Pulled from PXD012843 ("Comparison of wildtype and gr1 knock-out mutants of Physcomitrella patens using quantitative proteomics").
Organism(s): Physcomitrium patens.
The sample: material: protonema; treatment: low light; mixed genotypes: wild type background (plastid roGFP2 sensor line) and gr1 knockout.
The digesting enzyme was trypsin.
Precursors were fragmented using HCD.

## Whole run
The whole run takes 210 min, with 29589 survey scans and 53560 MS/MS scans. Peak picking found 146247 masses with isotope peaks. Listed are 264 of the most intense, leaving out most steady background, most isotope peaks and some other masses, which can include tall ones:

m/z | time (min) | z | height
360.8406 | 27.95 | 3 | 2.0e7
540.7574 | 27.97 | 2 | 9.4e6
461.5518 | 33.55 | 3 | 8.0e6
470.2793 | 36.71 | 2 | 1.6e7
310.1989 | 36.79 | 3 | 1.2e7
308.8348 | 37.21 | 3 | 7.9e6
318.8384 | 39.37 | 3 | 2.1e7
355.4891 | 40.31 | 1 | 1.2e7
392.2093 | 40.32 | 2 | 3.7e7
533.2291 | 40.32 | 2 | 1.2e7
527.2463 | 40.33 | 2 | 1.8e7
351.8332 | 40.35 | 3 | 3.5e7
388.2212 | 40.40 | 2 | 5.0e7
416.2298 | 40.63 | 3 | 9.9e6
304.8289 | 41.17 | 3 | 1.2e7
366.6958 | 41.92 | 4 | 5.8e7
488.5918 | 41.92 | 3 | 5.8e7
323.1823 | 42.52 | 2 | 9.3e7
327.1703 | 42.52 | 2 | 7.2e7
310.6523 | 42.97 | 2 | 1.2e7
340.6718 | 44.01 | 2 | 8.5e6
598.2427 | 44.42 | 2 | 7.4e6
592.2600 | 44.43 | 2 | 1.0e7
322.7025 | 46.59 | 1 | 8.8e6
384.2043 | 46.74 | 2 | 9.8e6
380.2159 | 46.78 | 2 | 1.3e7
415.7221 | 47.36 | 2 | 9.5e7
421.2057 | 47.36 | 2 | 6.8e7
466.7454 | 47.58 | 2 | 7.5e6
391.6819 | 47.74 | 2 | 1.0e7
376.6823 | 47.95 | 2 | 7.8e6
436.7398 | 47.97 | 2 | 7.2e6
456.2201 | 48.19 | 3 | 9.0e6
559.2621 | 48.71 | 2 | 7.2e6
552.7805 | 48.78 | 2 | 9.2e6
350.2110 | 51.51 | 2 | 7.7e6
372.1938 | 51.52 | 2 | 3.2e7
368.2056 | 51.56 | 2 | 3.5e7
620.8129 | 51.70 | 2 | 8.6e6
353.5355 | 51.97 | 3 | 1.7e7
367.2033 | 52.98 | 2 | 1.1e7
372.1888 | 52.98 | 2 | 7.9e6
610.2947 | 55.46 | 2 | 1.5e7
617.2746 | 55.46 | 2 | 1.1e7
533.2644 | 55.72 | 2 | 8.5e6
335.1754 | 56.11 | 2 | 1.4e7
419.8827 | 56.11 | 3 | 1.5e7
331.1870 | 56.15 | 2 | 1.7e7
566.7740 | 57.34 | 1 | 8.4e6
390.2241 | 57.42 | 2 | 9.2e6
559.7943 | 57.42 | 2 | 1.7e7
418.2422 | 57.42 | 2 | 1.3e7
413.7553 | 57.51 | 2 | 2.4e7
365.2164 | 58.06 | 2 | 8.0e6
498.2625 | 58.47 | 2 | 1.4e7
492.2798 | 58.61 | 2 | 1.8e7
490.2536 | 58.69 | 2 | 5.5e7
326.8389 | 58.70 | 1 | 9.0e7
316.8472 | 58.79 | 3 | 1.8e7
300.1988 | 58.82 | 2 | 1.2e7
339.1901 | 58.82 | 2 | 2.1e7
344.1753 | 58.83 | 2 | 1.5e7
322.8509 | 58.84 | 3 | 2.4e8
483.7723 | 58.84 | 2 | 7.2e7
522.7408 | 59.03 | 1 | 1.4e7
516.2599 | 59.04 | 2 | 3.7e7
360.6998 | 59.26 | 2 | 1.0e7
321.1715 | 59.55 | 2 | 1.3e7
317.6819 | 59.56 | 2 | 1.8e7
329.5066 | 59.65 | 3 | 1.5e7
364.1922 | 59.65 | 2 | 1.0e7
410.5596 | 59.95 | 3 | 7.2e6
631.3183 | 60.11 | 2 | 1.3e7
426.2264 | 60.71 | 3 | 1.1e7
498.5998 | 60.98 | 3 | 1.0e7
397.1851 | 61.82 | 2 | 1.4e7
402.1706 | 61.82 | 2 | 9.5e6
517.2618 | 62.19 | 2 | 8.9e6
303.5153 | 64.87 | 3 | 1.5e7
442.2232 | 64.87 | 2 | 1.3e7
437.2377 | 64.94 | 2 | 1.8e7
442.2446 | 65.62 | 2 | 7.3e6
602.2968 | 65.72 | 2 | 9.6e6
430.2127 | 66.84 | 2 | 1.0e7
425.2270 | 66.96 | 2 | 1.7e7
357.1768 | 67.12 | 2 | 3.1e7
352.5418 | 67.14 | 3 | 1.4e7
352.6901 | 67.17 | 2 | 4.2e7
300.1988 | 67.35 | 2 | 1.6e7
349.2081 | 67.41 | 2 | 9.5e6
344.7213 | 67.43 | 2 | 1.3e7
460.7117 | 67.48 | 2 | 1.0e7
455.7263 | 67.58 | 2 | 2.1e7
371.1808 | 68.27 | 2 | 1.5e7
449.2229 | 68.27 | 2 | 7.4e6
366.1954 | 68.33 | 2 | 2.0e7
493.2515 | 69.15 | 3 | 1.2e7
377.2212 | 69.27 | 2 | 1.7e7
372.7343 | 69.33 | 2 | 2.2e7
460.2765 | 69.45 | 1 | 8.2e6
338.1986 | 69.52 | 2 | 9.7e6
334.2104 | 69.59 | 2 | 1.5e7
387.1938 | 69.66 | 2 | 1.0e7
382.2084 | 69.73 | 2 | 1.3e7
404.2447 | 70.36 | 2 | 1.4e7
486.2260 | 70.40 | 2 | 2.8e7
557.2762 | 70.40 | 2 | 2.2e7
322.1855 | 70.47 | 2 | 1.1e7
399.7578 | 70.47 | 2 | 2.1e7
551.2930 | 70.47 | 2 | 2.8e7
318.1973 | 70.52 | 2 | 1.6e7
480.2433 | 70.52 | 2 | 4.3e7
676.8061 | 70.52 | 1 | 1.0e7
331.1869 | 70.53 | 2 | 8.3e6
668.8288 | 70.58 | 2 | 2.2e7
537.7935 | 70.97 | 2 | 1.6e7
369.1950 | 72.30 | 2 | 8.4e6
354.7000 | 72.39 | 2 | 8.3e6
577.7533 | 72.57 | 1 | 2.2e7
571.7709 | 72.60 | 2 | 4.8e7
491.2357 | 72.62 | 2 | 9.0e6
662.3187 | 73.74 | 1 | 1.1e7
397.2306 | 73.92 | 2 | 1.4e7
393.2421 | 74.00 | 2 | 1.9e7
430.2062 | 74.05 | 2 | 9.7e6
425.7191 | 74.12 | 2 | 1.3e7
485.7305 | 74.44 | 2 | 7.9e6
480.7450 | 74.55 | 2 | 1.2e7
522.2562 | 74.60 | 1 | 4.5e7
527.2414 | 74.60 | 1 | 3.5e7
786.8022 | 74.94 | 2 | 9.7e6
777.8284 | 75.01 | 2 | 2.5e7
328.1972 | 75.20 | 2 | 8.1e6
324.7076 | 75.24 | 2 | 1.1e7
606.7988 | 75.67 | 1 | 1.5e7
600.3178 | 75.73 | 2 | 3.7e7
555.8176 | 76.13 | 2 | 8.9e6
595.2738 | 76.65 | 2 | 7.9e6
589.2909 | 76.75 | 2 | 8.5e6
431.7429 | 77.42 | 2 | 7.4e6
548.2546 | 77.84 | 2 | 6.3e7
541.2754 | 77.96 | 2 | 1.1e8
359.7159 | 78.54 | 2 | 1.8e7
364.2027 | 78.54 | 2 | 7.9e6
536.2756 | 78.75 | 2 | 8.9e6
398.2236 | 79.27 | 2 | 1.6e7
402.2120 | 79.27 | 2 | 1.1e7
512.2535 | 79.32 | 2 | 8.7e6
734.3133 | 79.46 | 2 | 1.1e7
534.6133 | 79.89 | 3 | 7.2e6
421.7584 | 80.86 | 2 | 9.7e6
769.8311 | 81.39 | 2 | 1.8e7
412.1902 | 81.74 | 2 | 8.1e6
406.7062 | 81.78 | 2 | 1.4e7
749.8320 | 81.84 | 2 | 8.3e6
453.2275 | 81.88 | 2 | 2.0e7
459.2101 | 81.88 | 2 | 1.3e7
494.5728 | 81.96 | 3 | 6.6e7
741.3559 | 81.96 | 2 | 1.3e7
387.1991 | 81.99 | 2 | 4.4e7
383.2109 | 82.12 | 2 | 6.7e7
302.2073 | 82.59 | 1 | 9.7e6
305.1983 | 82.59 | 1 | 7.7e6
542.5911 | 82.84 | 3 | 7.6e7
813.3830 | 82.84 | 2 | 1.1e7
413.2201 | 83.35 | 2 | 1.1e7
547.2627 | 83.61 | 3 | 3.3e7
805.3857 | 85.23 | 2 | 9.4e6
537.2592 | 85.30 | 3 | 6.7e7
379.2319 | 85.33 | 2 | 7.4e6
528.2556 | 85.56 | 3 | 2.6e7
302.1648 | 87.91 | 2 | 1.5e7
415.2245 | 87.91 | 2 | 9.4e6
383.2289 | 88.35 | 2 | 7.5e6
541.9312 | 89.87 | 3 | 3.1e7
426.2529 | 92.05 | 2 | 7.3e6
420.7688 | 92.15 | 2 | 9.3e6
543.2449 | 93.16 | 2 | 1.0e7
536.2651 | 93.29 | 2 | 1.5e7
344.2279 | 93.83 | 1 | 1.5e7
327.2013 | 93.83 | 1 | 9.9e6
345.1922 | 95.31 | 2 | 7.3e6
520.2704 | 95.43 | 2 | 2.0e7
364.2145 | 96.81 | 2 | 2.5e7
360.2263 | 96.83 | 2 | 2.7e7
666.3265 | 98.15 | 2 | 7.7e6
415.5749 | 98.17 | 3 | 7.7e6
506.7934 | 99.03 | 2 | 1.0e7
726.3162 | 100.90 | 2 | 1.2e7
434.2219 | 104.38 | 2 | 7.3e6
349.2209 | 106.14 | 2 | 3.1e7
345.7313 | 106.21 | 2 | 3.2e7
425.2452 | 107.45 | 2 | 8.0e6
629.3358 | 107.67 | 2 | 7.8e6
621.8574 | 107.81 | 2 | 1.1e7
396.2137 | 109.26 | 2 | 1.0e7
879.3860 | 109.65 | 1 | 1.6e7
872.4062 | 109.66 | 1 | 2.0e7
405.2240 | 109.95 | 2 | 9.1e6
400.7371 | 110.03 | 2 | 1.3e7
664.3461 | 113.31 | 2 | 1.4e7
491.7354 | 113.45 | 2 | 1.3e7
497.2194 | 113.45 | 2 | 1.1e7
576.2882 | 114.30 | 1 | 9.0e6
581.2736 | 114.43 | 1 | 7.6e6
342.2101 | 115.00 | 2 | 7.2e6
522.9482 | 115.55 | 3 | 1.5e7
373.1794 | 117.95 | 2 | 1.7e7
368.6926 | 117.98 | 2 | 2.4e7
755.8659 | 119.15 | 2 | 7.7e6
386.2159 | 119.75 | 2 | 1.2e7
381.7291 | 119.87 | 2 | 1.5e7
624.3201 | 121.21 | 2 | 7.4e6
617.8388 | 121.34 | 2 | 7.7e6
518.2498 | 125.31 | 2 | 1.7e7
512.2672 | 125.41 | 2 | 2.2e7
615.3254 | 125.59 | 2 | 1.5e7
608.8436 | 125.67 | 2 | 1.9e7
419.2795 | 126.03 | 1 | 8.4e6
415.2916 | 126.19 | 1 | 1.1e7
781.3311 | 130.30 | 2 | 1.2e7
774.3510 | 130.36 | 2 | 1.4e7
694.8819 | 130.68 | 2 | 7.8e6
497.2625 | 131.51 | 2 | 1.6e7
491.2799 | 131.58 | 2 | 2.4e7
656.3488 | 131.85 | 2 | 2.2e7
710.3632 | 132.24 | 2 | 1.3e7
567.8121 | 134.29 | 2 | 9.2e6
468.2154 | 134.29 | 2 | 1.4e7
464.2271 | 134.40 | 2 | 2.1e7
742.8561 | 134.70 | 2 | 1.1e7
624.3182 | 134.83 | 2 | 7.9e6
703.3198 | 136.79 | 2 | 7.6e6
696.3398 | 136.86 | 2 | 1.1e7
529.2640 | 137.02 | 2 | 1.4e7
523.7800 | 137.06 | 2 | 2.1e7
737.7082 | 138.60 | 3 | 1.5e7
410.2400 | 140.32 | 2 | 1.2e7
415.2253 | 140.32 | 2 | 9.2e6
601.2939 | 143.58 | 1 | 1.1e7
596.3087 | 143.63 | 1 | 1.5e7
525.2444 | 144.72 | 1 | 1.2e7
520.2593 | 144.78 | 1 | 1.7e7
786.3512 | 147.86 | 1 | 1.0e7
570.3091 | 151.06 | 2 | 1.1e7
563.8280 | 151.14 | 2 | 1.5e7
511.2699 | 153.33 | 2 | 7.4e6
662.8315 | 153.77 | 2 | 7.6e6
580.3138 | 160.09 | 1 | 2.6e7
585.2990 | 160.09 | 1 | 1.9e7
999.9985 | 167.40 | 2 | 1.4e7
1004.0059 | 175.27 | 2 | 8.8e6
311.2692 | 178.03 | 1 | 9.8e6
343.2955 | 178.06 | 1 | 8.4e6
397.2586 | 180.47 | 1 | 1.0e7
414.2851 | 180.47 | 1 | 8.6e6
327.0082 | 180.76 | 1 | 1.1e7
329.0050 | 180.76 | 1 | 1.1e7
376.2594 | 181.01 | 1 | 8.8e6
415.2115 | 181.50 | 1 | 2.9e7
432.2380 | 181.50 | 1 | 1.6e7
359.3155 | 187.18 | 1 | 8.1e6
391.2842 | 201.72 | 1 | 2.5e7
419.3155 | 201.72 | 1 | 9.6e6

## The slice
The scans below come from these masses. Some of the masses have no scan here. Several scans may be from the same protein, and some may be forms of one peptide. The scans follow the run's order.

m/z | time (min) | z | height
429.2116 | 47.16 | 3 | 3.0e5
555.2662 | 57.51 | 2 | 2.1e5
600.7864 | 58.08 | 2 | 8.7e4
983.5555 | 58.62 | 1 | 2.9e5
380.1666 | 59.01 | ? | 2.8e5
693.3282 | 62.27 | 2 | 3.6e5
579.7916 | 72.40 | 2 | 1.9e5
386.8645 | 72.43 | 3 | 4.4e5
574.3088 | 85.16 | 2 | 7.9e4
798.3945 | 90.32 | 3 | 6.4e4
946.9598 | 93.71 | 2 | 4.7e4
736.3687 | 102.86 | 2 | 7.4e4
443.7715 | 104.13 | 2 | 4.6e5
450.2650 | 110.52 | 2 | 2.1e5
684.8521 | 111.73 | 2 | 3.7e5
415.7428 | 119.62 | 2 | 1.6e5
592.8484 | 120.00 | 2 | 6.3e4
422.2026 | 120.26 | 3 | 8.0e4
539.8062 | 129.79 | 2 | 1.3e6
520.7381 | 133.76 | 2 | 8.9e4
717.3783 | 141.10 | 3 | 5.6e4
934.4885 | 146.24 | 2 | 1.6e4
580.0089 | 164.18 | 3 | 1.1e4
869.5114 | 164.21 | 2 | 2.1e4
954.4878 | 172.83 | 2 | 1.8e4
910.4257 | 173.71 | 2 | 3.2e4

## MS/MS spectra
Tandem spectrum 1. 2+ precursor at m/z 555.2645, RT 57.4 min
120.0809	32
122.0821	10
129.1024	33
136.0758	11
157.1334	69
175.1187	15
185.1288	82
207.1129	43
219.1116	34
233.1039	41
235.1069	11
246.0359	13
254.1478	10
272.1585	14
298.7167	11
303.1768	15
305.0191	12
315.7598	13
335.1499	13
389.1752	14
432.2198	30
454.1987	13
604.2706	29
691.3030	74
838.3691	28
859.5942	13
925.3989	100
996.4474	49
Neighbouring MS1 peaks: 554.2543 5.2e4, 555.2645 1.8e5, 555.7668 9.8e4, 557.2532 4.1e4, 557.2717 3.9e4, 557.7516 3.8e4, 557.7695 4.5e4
First choice: IASFSGDEQR
Reliability: 99%
Protein: Phytanoyl-CoA dioxygenase (LOC112290019, A9SWG7)
Annotated peaks: 120.0809 F immonium | 157.1334 a2 | 175.1187 y1 | 185.1288 b2 | 207.1129 internal-SF-CO | 235.1069 internal-SF | 254.1478 b3-H2O | 272.1585 b3 | 303.1768 y2 | 432.2198 y3 | 454.1987 y8-H2O(2+) | 604.2706 y5 | 691.3030 y6 | 838.3691 y7 | 925.3989 y8 | 996.4474 y9

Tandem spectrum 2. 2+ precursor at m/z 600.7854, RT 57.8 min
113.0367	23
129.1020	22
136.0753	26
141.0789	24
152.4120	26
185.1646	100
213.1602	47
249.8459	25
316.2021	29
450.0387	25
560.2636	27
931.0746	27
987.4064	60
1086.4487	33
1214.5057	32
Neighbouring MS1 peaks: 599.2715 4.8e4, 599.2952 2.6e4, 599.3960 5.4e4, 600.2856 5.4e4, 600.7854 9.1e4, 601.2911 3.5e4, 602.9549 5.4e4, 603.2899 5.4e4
First choice: no reliable match

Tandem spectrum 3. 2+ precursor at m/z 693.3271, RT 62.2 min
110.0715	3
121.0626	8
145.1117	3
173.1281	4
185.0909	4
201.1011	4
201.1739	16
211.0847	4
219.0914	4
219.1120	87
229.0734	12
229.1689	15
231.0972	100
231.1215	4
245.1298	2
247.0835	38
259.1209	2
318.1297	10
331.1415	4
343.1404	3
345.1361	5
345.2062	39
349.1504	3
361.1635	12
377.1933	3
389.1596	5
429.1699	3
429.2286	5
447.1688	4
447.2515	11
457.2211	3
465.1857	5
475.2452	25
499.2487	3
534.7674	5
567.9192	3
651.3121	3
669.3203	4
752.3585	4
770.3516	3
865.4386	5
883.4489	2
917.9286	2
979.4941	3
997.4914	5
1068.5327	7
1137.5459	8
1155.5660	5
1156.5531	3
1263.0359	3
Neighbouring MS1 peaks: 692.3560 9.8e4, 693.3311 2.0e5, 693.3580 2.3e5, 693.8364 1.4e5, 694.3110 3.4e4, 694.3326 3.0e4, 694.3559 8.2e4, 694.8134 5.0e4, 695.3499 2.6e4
First choice: TVTHTETLNASPD
Reliability: 75%
Protein: Intracellular pathogenesis-related protein-like protein (LOC112278875, Q9AXI3), if the peptide is right
Annotated peaks: 110.0715 H immonium | 173.1281 a2 | 231.0972 y2 | 318.1297 y3 | 389.1596 y4 | 499.2487 b9(2+) | 534.7674 b10(2+) | 651.3121 b6-H2O | 669.3203 b6 | 752.3585 b7-H2O | 865.4386 b8-H2O | 883.4489 b8 | 979.4941 b9-H2O | 997.4914 b9 | 1068.5327 b10 | 1137.5459 b11-H2O | 1155.5660 b11

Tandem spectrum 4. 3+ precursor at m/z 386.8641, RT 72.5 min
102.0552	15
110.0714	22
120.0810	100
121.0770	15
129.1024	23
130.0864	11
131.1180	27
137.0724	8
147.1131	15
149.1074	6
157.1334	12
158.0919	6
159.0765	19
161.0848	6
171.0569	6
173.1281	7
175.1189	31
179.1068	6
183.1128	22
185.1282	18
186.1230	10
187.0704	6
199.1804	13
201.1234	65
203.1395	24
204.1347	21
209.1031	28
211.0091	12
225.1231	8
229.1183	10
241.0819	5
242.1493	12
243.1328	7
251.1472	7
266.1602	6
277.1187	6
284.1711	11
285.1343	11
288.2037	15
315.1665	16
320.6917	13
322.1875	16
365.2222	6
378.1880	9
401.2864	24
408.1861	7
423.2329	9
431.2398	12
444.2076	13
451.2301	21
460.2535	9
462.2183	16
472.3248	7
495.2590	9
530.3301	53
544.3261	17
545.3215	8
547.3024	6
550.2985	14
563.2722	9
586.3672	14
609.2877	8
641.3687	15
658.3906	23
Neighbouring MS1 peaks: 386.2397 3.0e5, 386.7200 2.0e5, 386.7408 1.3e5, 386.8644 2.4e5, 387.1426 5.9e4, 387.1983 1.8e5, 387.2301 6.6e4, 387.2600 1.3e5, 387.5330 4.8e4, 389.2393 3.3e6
First choice: AHLEVFEEGK
Reliability: 99%
Protein: Phosphoadenosine phosphosulphate reductase domain-containing protein (PHYPA_000804, A0A2K1L8K8)
Annotated peaks: 102.0552 E immonium | 110.0714 H immonium | 120.0810 F immonium | 129.1024 y1-H2O | 130.0864 y1-NH3 | 147.1131 y1 | 186.1230 y2-H2O | 204.1347 y2 | 209.1031 b2 | 315.1665 y3-H2O | 322.1875 b3 | 423.2329 a4 | 444.2076 y4-H2O | 451.2301 b4 | 462.2183 y4 | 550.2985 b5 | 609.2877 y5

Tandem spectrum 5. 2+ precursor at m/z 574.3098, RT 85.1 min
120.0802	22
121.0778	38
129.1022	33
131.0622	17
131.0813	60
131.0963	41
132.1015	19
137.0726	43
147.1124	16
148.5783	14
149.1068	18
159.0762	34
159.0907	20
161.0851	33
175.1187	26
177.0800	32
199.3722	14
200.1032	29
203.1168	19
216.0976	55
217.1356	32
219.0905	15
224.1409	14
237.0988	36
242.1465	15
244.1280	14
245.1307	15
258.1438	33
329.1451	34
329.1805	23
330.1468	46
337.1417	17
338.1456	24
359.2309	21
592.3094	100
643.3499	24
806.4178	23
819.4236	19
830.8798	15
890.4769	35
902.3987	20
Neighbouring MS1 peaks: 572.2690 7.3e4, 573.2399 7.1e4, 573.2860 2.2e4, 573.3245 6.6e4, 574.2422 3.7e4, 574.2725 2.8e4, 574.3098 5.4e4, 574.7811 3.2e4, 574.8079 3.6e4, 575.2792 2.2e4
First choice: SAVANIPYGGAK
Reliability: 90%
Protein: Glutamate dehydrogenase (LOC112285868, A0A2K1K734)
Annotated peaks: 129.1022 y1-H2O | 131.0813 a2 | 147.1124 y1 | 159.0762 b2 | 258.1438 b3 | 329.1805 b4 | 592.3094 y6 | 819.4236 y8 | 890.4769 y9

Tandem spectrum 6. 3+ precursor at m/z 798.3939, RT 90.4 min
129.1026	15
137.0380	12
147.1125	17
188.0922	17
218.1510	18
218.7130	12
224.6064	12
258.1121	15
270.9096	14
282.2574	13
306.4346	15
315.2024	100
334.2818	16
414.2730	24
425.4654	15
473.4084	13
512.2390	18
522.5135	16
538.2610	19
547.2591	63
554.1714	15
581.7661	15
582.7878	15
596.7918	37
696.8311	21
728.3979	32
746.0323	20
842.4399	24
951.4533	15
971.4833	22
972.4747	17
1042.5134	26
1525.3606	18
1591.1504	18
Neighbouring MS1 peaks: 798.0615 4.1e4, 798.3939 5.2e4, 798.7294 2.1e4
First choice: ASPPTDAKPEDAAVAENGAADVPAK via the M+1 peak
Reliability: 90%
Protein: Heat shock 70 kDa protein 14 (LOC112273044, A9S113)
Annotated peaks: 129.1026 y1-H2O | 147.1125 y1 | 218.1510 y2 | 315.2024 y3 | 414.2730 y4 | 728.3979 y8 | 842.4399 y9 | 971.4833 y10 | 1042.5134 y11

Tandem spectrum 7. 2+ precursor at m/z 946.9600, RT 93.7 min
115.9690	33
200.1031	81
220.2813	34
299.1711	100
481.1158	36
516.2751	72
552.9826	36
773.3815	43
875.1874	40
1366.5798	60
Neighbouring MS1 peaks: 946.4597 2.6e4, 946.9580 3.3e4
First choice: QAVVQESTFEQEPGSGAK via the M+1 peak
Reliability: 60%
Protein: HMA domain-containing protein (LOC112275106, A0A2K1IN20), if the peptide is right
Annotated peaks: 200.1031 b2 | 299.1711 b3 | 516.2751 y6 | 773.3815 y8

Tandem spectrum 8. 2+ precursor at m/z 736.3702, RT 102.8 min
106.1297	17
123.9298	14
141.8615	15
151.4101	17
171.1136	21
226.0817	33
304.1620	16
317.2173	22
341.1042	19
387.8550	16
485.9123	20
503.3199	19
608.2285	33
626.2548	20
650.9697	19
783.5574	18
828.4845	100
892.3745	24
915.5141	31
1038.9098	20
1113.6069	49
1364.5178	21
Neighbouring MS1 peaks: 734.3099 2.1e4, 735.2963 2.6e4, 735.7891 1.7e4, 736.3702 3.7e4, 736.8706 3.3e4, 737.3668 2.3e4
First choice: ENDPTSPEVSVGIK
Reliability: 90%
Protein: Glucose-methanol-choline oxidoreductase C-terminal domain-containing protein (LOC112284991, A9RD44)
Annotated peaks: 171.1136 internal-GI | 226.0817 b2-H2O | 317.2173 y3 | 341.1042 b3-H2O | 503.3199 y5 | 828.4845 y8 | 915.5141 y9 | 1113.6069 y11

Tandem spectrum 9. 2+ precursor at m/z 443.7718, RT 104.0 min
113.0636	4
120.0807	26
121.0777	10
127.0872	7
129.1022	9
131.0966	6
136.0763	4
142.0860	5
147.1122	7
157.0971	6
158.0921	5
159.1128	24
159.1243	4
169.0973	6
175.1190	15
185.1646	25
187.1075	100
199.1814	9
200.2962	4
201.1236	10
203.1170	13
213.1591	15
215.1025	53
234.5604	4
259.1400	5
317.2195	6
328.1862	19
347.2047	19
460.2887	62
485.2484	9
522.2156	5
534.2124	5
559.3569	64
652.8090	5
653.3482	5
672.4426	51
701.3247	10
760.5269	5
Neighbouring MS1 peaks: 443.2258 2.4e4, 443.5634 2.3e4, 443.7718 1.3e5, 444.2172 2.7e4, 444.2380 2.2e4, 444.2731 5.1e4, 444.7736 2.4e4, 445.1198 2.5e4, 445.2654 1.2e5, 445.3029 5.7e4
First choice: DVIVIATR
Reliability: 99%
Protein: 40S ribosomal protein S7 (LOC112276175, A0A2K1IJW1)
Annotated peaks: 158.0921 y1-NH3 | 175.1190 y1 | 185.1646 internal-VI-CO | 187.1075 a2 | 213.1591 internal-VI | 215.1025 b2 | 259.1400 y2-NH3 | 328.1862 b3 | 347.2047 y3 | 460.2887 y4 | 559.3569 y5 | 672.4426 y6

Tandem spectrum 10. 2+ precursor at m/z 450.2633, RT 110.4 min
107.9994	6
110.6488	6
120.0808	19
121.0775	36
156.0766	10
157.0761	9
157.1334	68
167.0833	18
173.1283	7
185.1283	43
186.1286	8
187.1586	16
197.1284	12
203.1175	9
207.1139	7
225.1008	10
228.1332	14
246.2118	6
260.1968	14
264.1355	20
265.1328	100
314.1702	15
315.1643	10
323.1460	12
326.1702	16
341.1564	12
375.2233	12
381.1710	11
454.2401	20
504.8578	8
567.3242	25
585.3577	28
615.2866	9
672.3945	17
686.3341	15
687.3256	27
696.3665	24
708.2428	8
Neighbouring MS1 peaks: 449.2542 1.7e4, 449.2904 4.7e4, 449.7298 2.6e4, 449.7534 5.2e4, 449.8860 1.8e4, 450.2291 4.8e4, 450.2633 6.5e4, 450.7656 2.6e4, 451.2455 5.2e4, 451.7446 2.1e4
First choice: GGLSPIDLK
Reliability: 90%
Protein: Branched-chain-amino-acid aminotransferase (LOC112280560, A9RS79)
Annotated peaks: 228.1332 b3 | 260.1968 y2 | 315.1643 b4 | 375.2233 y3 | 585.3577 y5 | 672.3945 y6

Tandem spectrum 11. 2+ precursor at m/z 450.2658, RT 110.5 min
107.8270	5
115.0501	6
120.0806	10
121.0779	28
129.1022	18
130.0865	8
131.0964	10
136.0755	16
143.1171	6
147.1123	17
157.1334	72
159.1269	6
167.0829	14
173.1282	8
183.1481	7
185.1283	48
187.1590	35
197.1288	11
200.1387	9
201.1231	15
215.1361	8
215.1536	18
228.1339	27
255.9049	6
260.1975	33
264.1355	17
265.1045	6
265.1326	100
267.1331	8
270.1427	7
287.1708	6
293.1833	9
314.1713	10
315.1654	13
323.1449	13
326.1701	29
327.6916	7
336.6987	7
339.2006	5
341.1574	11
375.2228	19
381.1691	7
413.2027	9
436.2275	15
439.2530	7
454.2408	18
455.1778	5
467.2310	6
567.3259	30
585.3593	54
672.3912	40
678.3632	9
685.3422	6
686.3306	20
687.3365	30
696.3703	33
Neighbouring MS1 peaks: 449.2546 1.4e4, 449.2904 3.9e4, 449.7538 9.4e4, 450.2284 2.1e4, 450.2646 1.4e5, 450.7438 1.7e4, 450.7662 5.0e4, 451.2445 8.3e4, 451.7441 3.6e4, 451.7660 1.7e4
Same precursor as scan 10 and at about the same time. The peaks in common include that scan's b3, b4, y2, y3, y5 and y6.
First choice: GGLSPIDLK
Reliability: 99%
Protein: Branched-chain-amino-acid aminotransferase (LOC112280560, A9RS79)
Annotated peaks: 115.0501 b2 | 129.1022 y1-H2O | 130.0865 y1-NH3 | 147.1123 y1 | 200.1387 a3 | 228.1339 b3 | 260.1975 y2 | 287.1708 a4 | 293.1833 y5(2+) | 315.1654 b4 | 326.1701 internal-PID | 327.6916 y6-H2O(2+) | 336.6987 y6(2+) | 375.2228 y3 | 413.2027 internal-SPID | 439.2530 internal-PIDL | 585.3593 y5 | 672.3912 y6

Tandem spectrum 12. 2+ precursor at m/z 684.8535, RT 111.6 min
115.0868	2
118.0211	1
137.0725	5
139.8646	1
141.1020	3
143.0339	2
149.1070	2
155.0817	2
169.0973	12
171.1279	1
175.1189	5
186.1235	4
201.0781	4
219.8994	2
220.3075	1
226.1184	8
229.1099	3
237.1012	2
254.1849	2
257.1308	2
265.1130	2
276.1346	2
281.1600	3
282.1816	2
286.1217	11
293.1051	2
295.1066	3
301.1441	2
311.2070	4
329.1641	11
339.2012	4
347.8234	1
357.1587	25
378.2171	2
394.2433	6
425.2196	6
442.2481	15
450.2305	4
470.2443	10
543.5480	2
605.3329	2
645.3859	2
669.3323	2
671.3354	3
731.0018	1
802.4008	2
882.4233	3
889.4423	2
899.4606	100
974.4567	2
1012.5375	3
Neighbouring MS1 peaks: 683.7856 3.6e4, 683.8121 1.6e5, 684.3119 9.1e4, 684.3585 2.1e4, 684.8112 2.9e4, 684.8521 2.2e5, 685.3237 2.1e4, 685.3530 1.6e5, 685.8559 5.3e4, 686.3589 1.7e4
First choice: MGPAIPGGGEVVER
Reliability: 90%
Protein: Intracellular pathogenesis-related protein-like protein (LOC112278875, Q9AXI3)
Annotated peaks: 141.1020 internal-PA-CO | 155.0817 internal-GP | 169.0973 internal-PA | 175.1189 y1 | 226.1184 internal-GPA | 282.1816 internal-PAI | 286.1217 b3 | 329.1641 a4 | 339.2012 internal-GPAI | 357.1587 b4 | 442.2481 a5 | 450.2305 y9(2+) | 470.2443 b5 | 671.3354 y6-NH3 | 802.4008 y8 | 882.4233 y9-NH3 | 899.4606 y9 | 1012.5375 y10

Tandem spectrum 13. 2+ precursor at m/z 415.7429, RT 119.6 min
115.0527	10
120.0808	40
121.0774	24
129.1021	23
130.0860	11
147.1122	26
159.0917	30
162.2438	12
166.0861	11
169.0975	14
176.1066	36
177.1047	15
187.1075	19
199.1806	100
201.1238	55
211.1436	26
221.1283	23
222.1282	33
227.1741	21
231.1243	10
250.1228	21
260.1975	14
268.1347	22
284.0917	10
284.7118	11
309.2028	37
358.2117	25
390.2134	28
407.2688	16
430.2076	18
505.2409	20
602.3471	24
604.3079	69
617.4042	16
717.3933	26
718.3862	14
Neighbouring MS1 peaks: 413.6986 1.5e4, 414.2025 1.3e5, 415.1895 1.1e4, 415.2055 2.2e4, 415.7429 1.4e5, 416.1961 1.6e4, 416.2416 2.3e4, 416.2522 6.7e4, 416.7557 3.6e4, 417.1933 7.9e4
First choice: LLVDGWK
Reliability: 99%
Protein: HMA domain-containing protein (LOC112275106, A0A2K1IN20)
Annotated peaks: 129.1021 y1-H2O | 130.0860 y1-NH3 | 147.1122 y1 | 159.0917 W immonium | 199.1806 a2 | 227.1741 b2 | 390.2134 y3 | 505.2409 y4 | 604.3079 y5 | 717.3933 y6

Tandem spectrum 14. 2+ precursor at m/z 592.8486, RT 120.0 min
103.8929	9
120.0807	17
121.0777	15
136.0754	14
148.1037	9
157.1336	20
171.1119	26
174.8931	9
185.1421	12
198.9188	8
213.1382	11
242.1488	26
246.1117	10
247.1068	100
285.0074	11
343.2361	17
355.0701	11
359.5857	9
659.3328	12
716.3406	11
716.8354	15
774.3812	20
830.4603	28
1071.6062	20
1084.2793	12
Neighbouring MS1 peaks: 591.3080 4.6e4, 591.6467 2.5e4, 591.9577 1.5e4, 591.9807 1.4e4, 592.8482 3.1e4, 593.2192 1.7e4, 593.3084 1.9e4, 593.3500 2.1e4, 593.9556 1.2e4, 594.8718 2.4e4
First choice: IGAISTEGLPVK
Reliability: 90%
Protein: Inositol-1-monophosphatase (LOC112273961, A0A2K1ISF9)
Annotated peaks: 171.1119 b2 | 242.1488 b3 | 343.2361 y3 | 830.4603 y8 | 1071.6062 y11

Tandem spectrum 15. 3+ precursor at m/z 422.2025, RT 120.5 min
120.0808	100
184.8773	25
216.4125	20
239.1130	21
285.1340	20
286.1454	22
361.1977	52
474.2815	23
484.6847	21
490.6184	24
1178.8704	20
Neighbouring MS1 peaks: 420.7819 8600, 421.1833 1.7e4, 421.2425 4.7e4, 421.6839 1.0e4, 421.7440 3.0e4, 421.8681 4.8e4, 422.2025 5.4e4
First choice: FHDDQFLWR via the M+1 peak
Reliability: 75%
Protein: Phytanoyl-CoA dioxygenase (LOC112290019, A9SWG7), if the peptide is right
Annotated peaks: 120.0808 F immonium | 285.1340 b2 | 361.1977 y2 | 474.2815 y3

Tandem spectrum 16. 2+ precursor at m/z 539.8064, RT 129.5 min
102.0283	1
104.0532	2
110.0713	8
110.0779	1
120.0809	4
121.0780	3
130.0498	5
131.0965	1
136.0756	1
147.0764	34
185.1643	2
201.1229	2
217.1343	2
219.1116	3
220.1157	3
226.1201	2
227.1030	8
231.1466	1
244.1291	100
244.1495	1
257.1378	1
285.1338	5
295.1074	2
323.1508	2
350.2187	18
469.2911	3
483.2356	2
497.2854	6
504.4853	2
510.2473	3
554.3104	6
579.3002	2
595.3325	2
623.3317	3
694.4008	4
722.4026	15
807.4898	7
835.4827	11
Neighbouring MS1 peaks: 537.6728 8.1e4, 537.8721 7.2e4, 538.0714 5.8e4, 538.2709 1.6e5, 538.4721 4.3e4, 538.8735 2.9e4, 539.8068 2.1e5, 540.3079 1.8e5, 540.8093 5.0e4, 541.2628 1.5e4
First choice: VLHFGPAIPQ
Reliability: 99%
Protein: Intracellular pathogenesis-related protein-like protein (LOC112278875, Q9AXI3)
Annotated peaks: 110.0713 H immonium | 120.0809 F immonium | 130.0498 y1-NH3 | 147.0764 y1 | 185.1643 a2 | 226.1201 y2-H2O | 227.1030 y2-NH3 | 244.1291 y2 | 257.1378 internal-HF-CO | 285.1338 internal-HF | 350.2187 b3 | 469.2911 a4 | 497.2854 b4 | 554.3104 b5 | 694.4008 a7 | 722.4026 b7 | 807.4898 a8 | 835.4827 b8

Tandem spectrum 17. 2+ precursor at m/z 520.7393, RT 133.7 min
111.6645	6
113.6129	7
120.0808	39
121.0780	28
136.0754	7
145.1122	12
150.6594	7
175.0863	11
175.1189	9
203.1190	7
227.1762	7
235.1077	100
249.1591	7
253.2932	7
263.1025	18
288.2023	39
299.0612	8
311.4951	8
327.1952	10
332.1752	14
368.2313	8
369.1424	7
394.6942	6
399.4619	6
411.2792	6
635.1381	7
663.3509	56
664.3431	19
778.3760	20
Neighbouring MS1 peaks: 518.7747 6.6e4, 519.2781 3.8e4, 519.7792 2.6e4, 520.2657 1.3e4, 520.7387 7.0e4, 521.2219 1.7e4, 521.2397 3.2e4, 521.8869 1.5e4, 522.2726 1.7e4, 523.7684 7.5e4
First choice: DFDPYDLR
Reliability: 95%
Protein: Tyrosine specific protein phosphatases domain-containing protein (LOC112283485, A0A7I4DZI5)
Annotated peaks: 120.0808 F immonium | 136.0754 Y immonium | 175.1189 y1 | 235.1077 a2 | 263.1025 b2 | 288.2023 y2 | 332.1752 y5(2+) | 663.3509 y5 | 778.3760 y6

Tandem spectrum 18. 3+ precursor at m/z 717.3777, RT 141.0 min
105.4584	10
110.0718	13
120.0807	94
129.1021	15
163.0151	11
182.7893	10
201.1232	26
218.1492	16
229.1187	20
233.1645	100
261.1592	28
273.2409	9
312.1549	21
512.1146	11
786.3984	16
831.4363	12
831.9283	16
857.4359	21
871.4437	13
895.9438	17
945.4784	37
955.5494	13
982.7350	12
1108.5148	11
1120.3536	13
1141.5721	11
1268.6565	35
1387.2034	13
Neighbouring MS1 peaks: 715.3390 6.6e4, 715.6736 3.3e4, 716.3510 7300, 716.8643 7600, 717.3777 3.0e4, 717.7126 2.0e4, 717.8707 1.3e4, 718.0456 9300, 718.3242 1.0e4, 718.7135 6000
First choice: FIVEAANHPTDPVADEILAK
Reliability: 90%
Protein: Glutamate dehydrogenase (LOC112285868, A0A2K1K734)
Annotated peaks: 110.0718 H immonium | 120.0807 F immonium | 129.1021 y1-H2O | 201.1232 y2-NH3 | 218.1492 y2 | 229.1187 internal-VE | 233.1645 a2 | 261.1592 b2 | 312.1549 internal-DPV | 831.4363 y16(2+) | 895.9438 y17(2+) | 945.4784 y18(2+) | 955.5494 y9 | 1268.6565 y12

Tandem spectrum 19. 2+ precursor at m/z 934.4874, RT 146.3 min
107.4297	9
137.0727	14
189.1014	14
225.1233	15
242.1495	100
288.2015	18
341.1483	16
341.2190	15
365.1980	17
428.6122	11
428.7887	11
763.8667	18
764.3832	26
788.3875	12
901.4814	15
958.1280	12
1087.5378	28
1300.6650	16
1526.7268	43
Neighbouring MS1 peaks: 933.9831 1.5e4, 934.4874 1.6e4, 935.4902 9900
First choice: LQVPENVADLEQQDLR via the M+1 peak
Reliability: 90%
Protein: PsbP C-terminal domain-containing protein (LOC112277399, A0A2K1IE39)
Annotated peaks: 225.1233 b2-NH3 | 242.1495 b2 | 288.2015 y2 | 341.2190 b3 | 763.8667 y13(2+) | 788.3875 y6 | 901.4814 y7 | 1087.5378 y9 | 1300.6650 y11 | 1526.7268 y13

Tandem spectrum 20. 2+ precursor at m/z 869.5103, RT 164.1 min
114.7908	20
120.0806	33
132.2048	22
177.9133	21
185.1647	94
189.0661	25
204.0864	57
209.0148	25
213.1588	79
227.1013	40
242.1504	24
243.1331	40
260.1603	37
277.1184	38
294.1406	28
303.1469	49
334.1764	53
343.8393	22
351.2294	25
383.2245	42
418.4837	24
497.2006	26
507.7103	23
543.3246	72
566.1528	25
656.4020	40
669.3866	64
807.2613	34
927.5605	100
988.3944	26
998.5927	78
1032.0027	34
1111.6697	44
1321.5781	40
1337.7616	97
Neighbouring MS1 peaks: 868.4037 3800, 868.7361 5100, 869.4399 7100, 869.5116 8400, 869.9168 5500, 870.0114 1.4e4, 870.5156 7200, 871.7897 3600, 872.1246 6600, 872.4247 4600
First choice: VISTPELAGTILPGITR
Reliability: 90%
Protein: Branched-chain-amino-acid aminotransferase (LOC112280560, A9RS79)
Annotated peaks: 185.1647 a2 | 213.1588 b2 | 227.1013 internal-PE | 243.1331 internal-EL | 383.2245 b4-H2O | 543.3246 y5 | 656.4020 y6 | 669.3866 y13(2+) | 927.5605 y9 | 998.5927 y10 | 1111.6697 y11 | 1337.7616 y13

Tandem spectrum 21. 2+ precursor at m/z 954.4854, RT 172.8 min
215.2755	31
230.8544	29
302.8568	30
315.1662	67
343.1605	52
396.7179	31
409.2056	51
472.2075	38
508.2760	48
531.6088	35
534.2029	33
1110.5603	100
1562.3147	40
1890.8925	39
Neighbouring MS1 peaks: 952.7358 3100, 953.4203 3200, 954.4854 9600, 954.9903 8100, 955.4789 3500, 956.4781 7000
First choice: GGDILENVSSVDTIVFDK
Reliability: 60%
Protein: HMA domain-containing protein (LOC112275106, A0A2K1IN20), if the peptide is right
Annotated peaks: 315.1662 a4 | 343.1605 b4 | 409.2056 y3 | 508.2760 y4 | 1110.5603 y10

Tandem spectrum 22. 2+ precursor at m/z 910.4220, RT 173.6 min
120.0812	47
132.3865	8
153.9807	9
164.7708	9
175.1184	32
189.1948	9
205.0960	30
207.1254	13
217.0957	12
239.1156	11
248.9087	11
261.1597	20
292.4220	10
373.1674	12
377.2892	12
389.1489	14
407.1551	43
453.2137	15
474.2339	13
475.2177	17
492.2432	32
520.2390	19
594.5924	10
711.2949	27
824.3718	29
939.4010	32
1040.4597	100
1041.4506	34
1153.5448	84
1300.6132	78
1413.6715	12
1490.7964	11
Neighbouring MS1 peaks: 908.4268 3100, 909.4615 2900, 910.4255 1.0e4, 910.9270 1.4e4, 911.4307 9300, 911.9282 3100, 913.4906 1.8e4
First choice: FGSDLFITDIEEYDR
Reliability: 99%
Protein: Phosphoadenosine phosphosulphate reductase domain-containing protein (PHYPA_000804, A0A2K1L8K8)
Annotated peaks: 120.0812 F immonium | 175.1184 y1 | 205.0960 b2 | 261.1597 internal-LF | 389.1489 b4-H2O | 407.1551 b4 | 453.2137 y3 | 492.2432 a5 | 520.2390 b5 | 711.2949 y5 | 824.3718 y6 | 939.4010 y7 | 1040.4597 y8 | 1153.5448 y9 | 1300.6132 y10 | 1413.6715 y11

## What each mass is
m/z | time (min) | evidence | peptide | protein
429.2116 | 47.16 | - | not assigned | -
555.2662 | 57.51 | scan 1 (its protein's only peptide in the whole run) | IASFSGDEQR | Phytanoyl-CoA dioxygenase (A9SWG7) (rests on one peptide)
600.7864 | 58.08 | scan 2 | not assigned | -
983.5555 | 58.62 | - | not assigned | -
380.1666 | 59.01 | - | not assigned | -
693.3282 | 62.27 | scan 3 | TVTHTETLNASPD (uncertain) | Intracellular pathogenesis-related protein-like protein (Q9AXI3), if the peptide is right
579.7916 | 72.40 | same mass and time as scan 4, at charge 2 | AHLEVFEEGK | Phosphoadenosine phosphosulphate reductase domain-containing protein (A0A2K1L8K8)
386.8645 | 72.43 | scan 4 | AHLEVFEEGK | Phosphoadenosine phosphosulphate reductase domain-containing protein (A0A2K1L8K8)
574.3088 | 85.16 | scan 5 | SAVANIPYGGAK | Glutamate dehydrogenase (A0A2K1K734)
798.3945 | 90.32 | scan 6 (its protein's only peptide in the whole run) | ASPPTDAKPEDAAVAENGAADVPAK via the M+1 peak | Heat shock 70 kDa protein 14 (A9S113) (rests on one peptide)
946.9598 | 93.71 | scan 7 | QAVVQESTFEQEPGSGAK via the M+1 peak (uncertain) | HMA domain-containing protein (A0A2K1IN20), if the peptide is right
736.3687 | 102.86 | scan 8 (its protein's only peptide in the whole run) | ENDPTSPEVSVGIK | Glucose-methanol-choline oxidoreductase C-terminal domain-containing protein (A9RD44) (rests on one peptide)
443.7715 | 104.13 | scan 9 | DVIVIATR | 40S ribosomal protein S7 (A0A2K1IJW1)
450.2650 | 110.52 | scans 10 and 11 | GGLSPIDLK | Branched-chain-amino-acid aminotransferase (A9RS79)
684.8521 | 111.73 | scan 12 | MGPAIPGGGEVVER | Intracellular pathogenesis-related protein-like protein (Q9AXI3)
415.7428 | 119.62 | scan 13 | LLVDGWK | HMA domain-containing protein (A0A2K1IN20)
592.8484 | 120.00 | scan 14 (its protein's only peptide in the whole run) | IGAISTEGLPVK | Inositol-1-monophosphatase (A0A2K1ISF9) (rests on one peptide)
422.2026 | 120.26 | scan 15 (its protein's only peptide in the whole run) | FHDDQFLWR via the M+1 peak (uncertain) | Phytanoyl-CoA dioxygenase (A9SWG7), if the peptide is right (rests on one peptide)
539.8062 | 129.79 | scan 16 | VLHFGPAIPQ | Intracellular pathogenesis-related protein-like protein (Q9AXI3)
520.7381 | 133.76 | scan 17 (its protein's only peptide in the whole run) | DFDPYDLR | Tyrosine specific protein phosphatases domain-containing protein (A0A7I4DZI5) (rests on one peptide)
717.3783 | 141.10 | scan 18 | FIVEAANHPTDPVADEILAK | Glutamate dehydrogenase (A0A2K1K734)
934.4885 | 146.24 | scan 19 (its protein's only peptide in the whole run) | LQVPENVADLEQQDLR via the M+1 peak | PsbP C-terminal domain-containing protein (A0A2K1IE39) (rests on one peptide)
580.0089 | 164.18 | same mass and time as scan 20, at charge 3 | VISTPELAGTILPGITR | Branched-chain-amino-acid aminotransferase (A9RS79)
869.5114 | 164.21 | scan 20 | VISTPELAGTILPGITR | Branched-chain-amino-acid aminotransferase (A9RS79)
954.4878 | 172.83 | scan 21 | GGDILENVSSVDTIVFDK (uncertain) | HMA domain-containing protein (A0A2K1IN20), if the peptide is right
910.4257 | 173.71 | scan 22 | FGSDLFITDIEEYDR | Phosphoadenosine phosphosulphate reductase domain-containing protein (A0A2K1L8K8)

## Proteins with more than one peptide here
- Scans 4 and 22: 2 peptides of Phosphoadenosine phosphosulphate reductase domain-containing protein (PHYPA_000804, A0A2K1L8K8). These scans cover residues 245-259 and 291-300 of its 384 residues.
- Scans 5 and 18: 2 peptides of Glutamate dehydrogenase (LOC112285868, A0A2K1K734). These scans cover residues 100-111 and 315-334 of its 420 residues.
- Scans 10, 11 and 20: 2 peptides of Branched-chain-amino-acid aminotransferase (LOC112280560, A9RS79). These scans cover residues 259-267 and 333-349 of its 438 residues.
- Scans 12 and 16: 2 peptides of Intracellular pathogenesis-related protein-like protein (LOC112278875, Q9AXI3). These scans cover residues 54-63 and 202-215 of its 290 residues. Scan 3 may belong here too.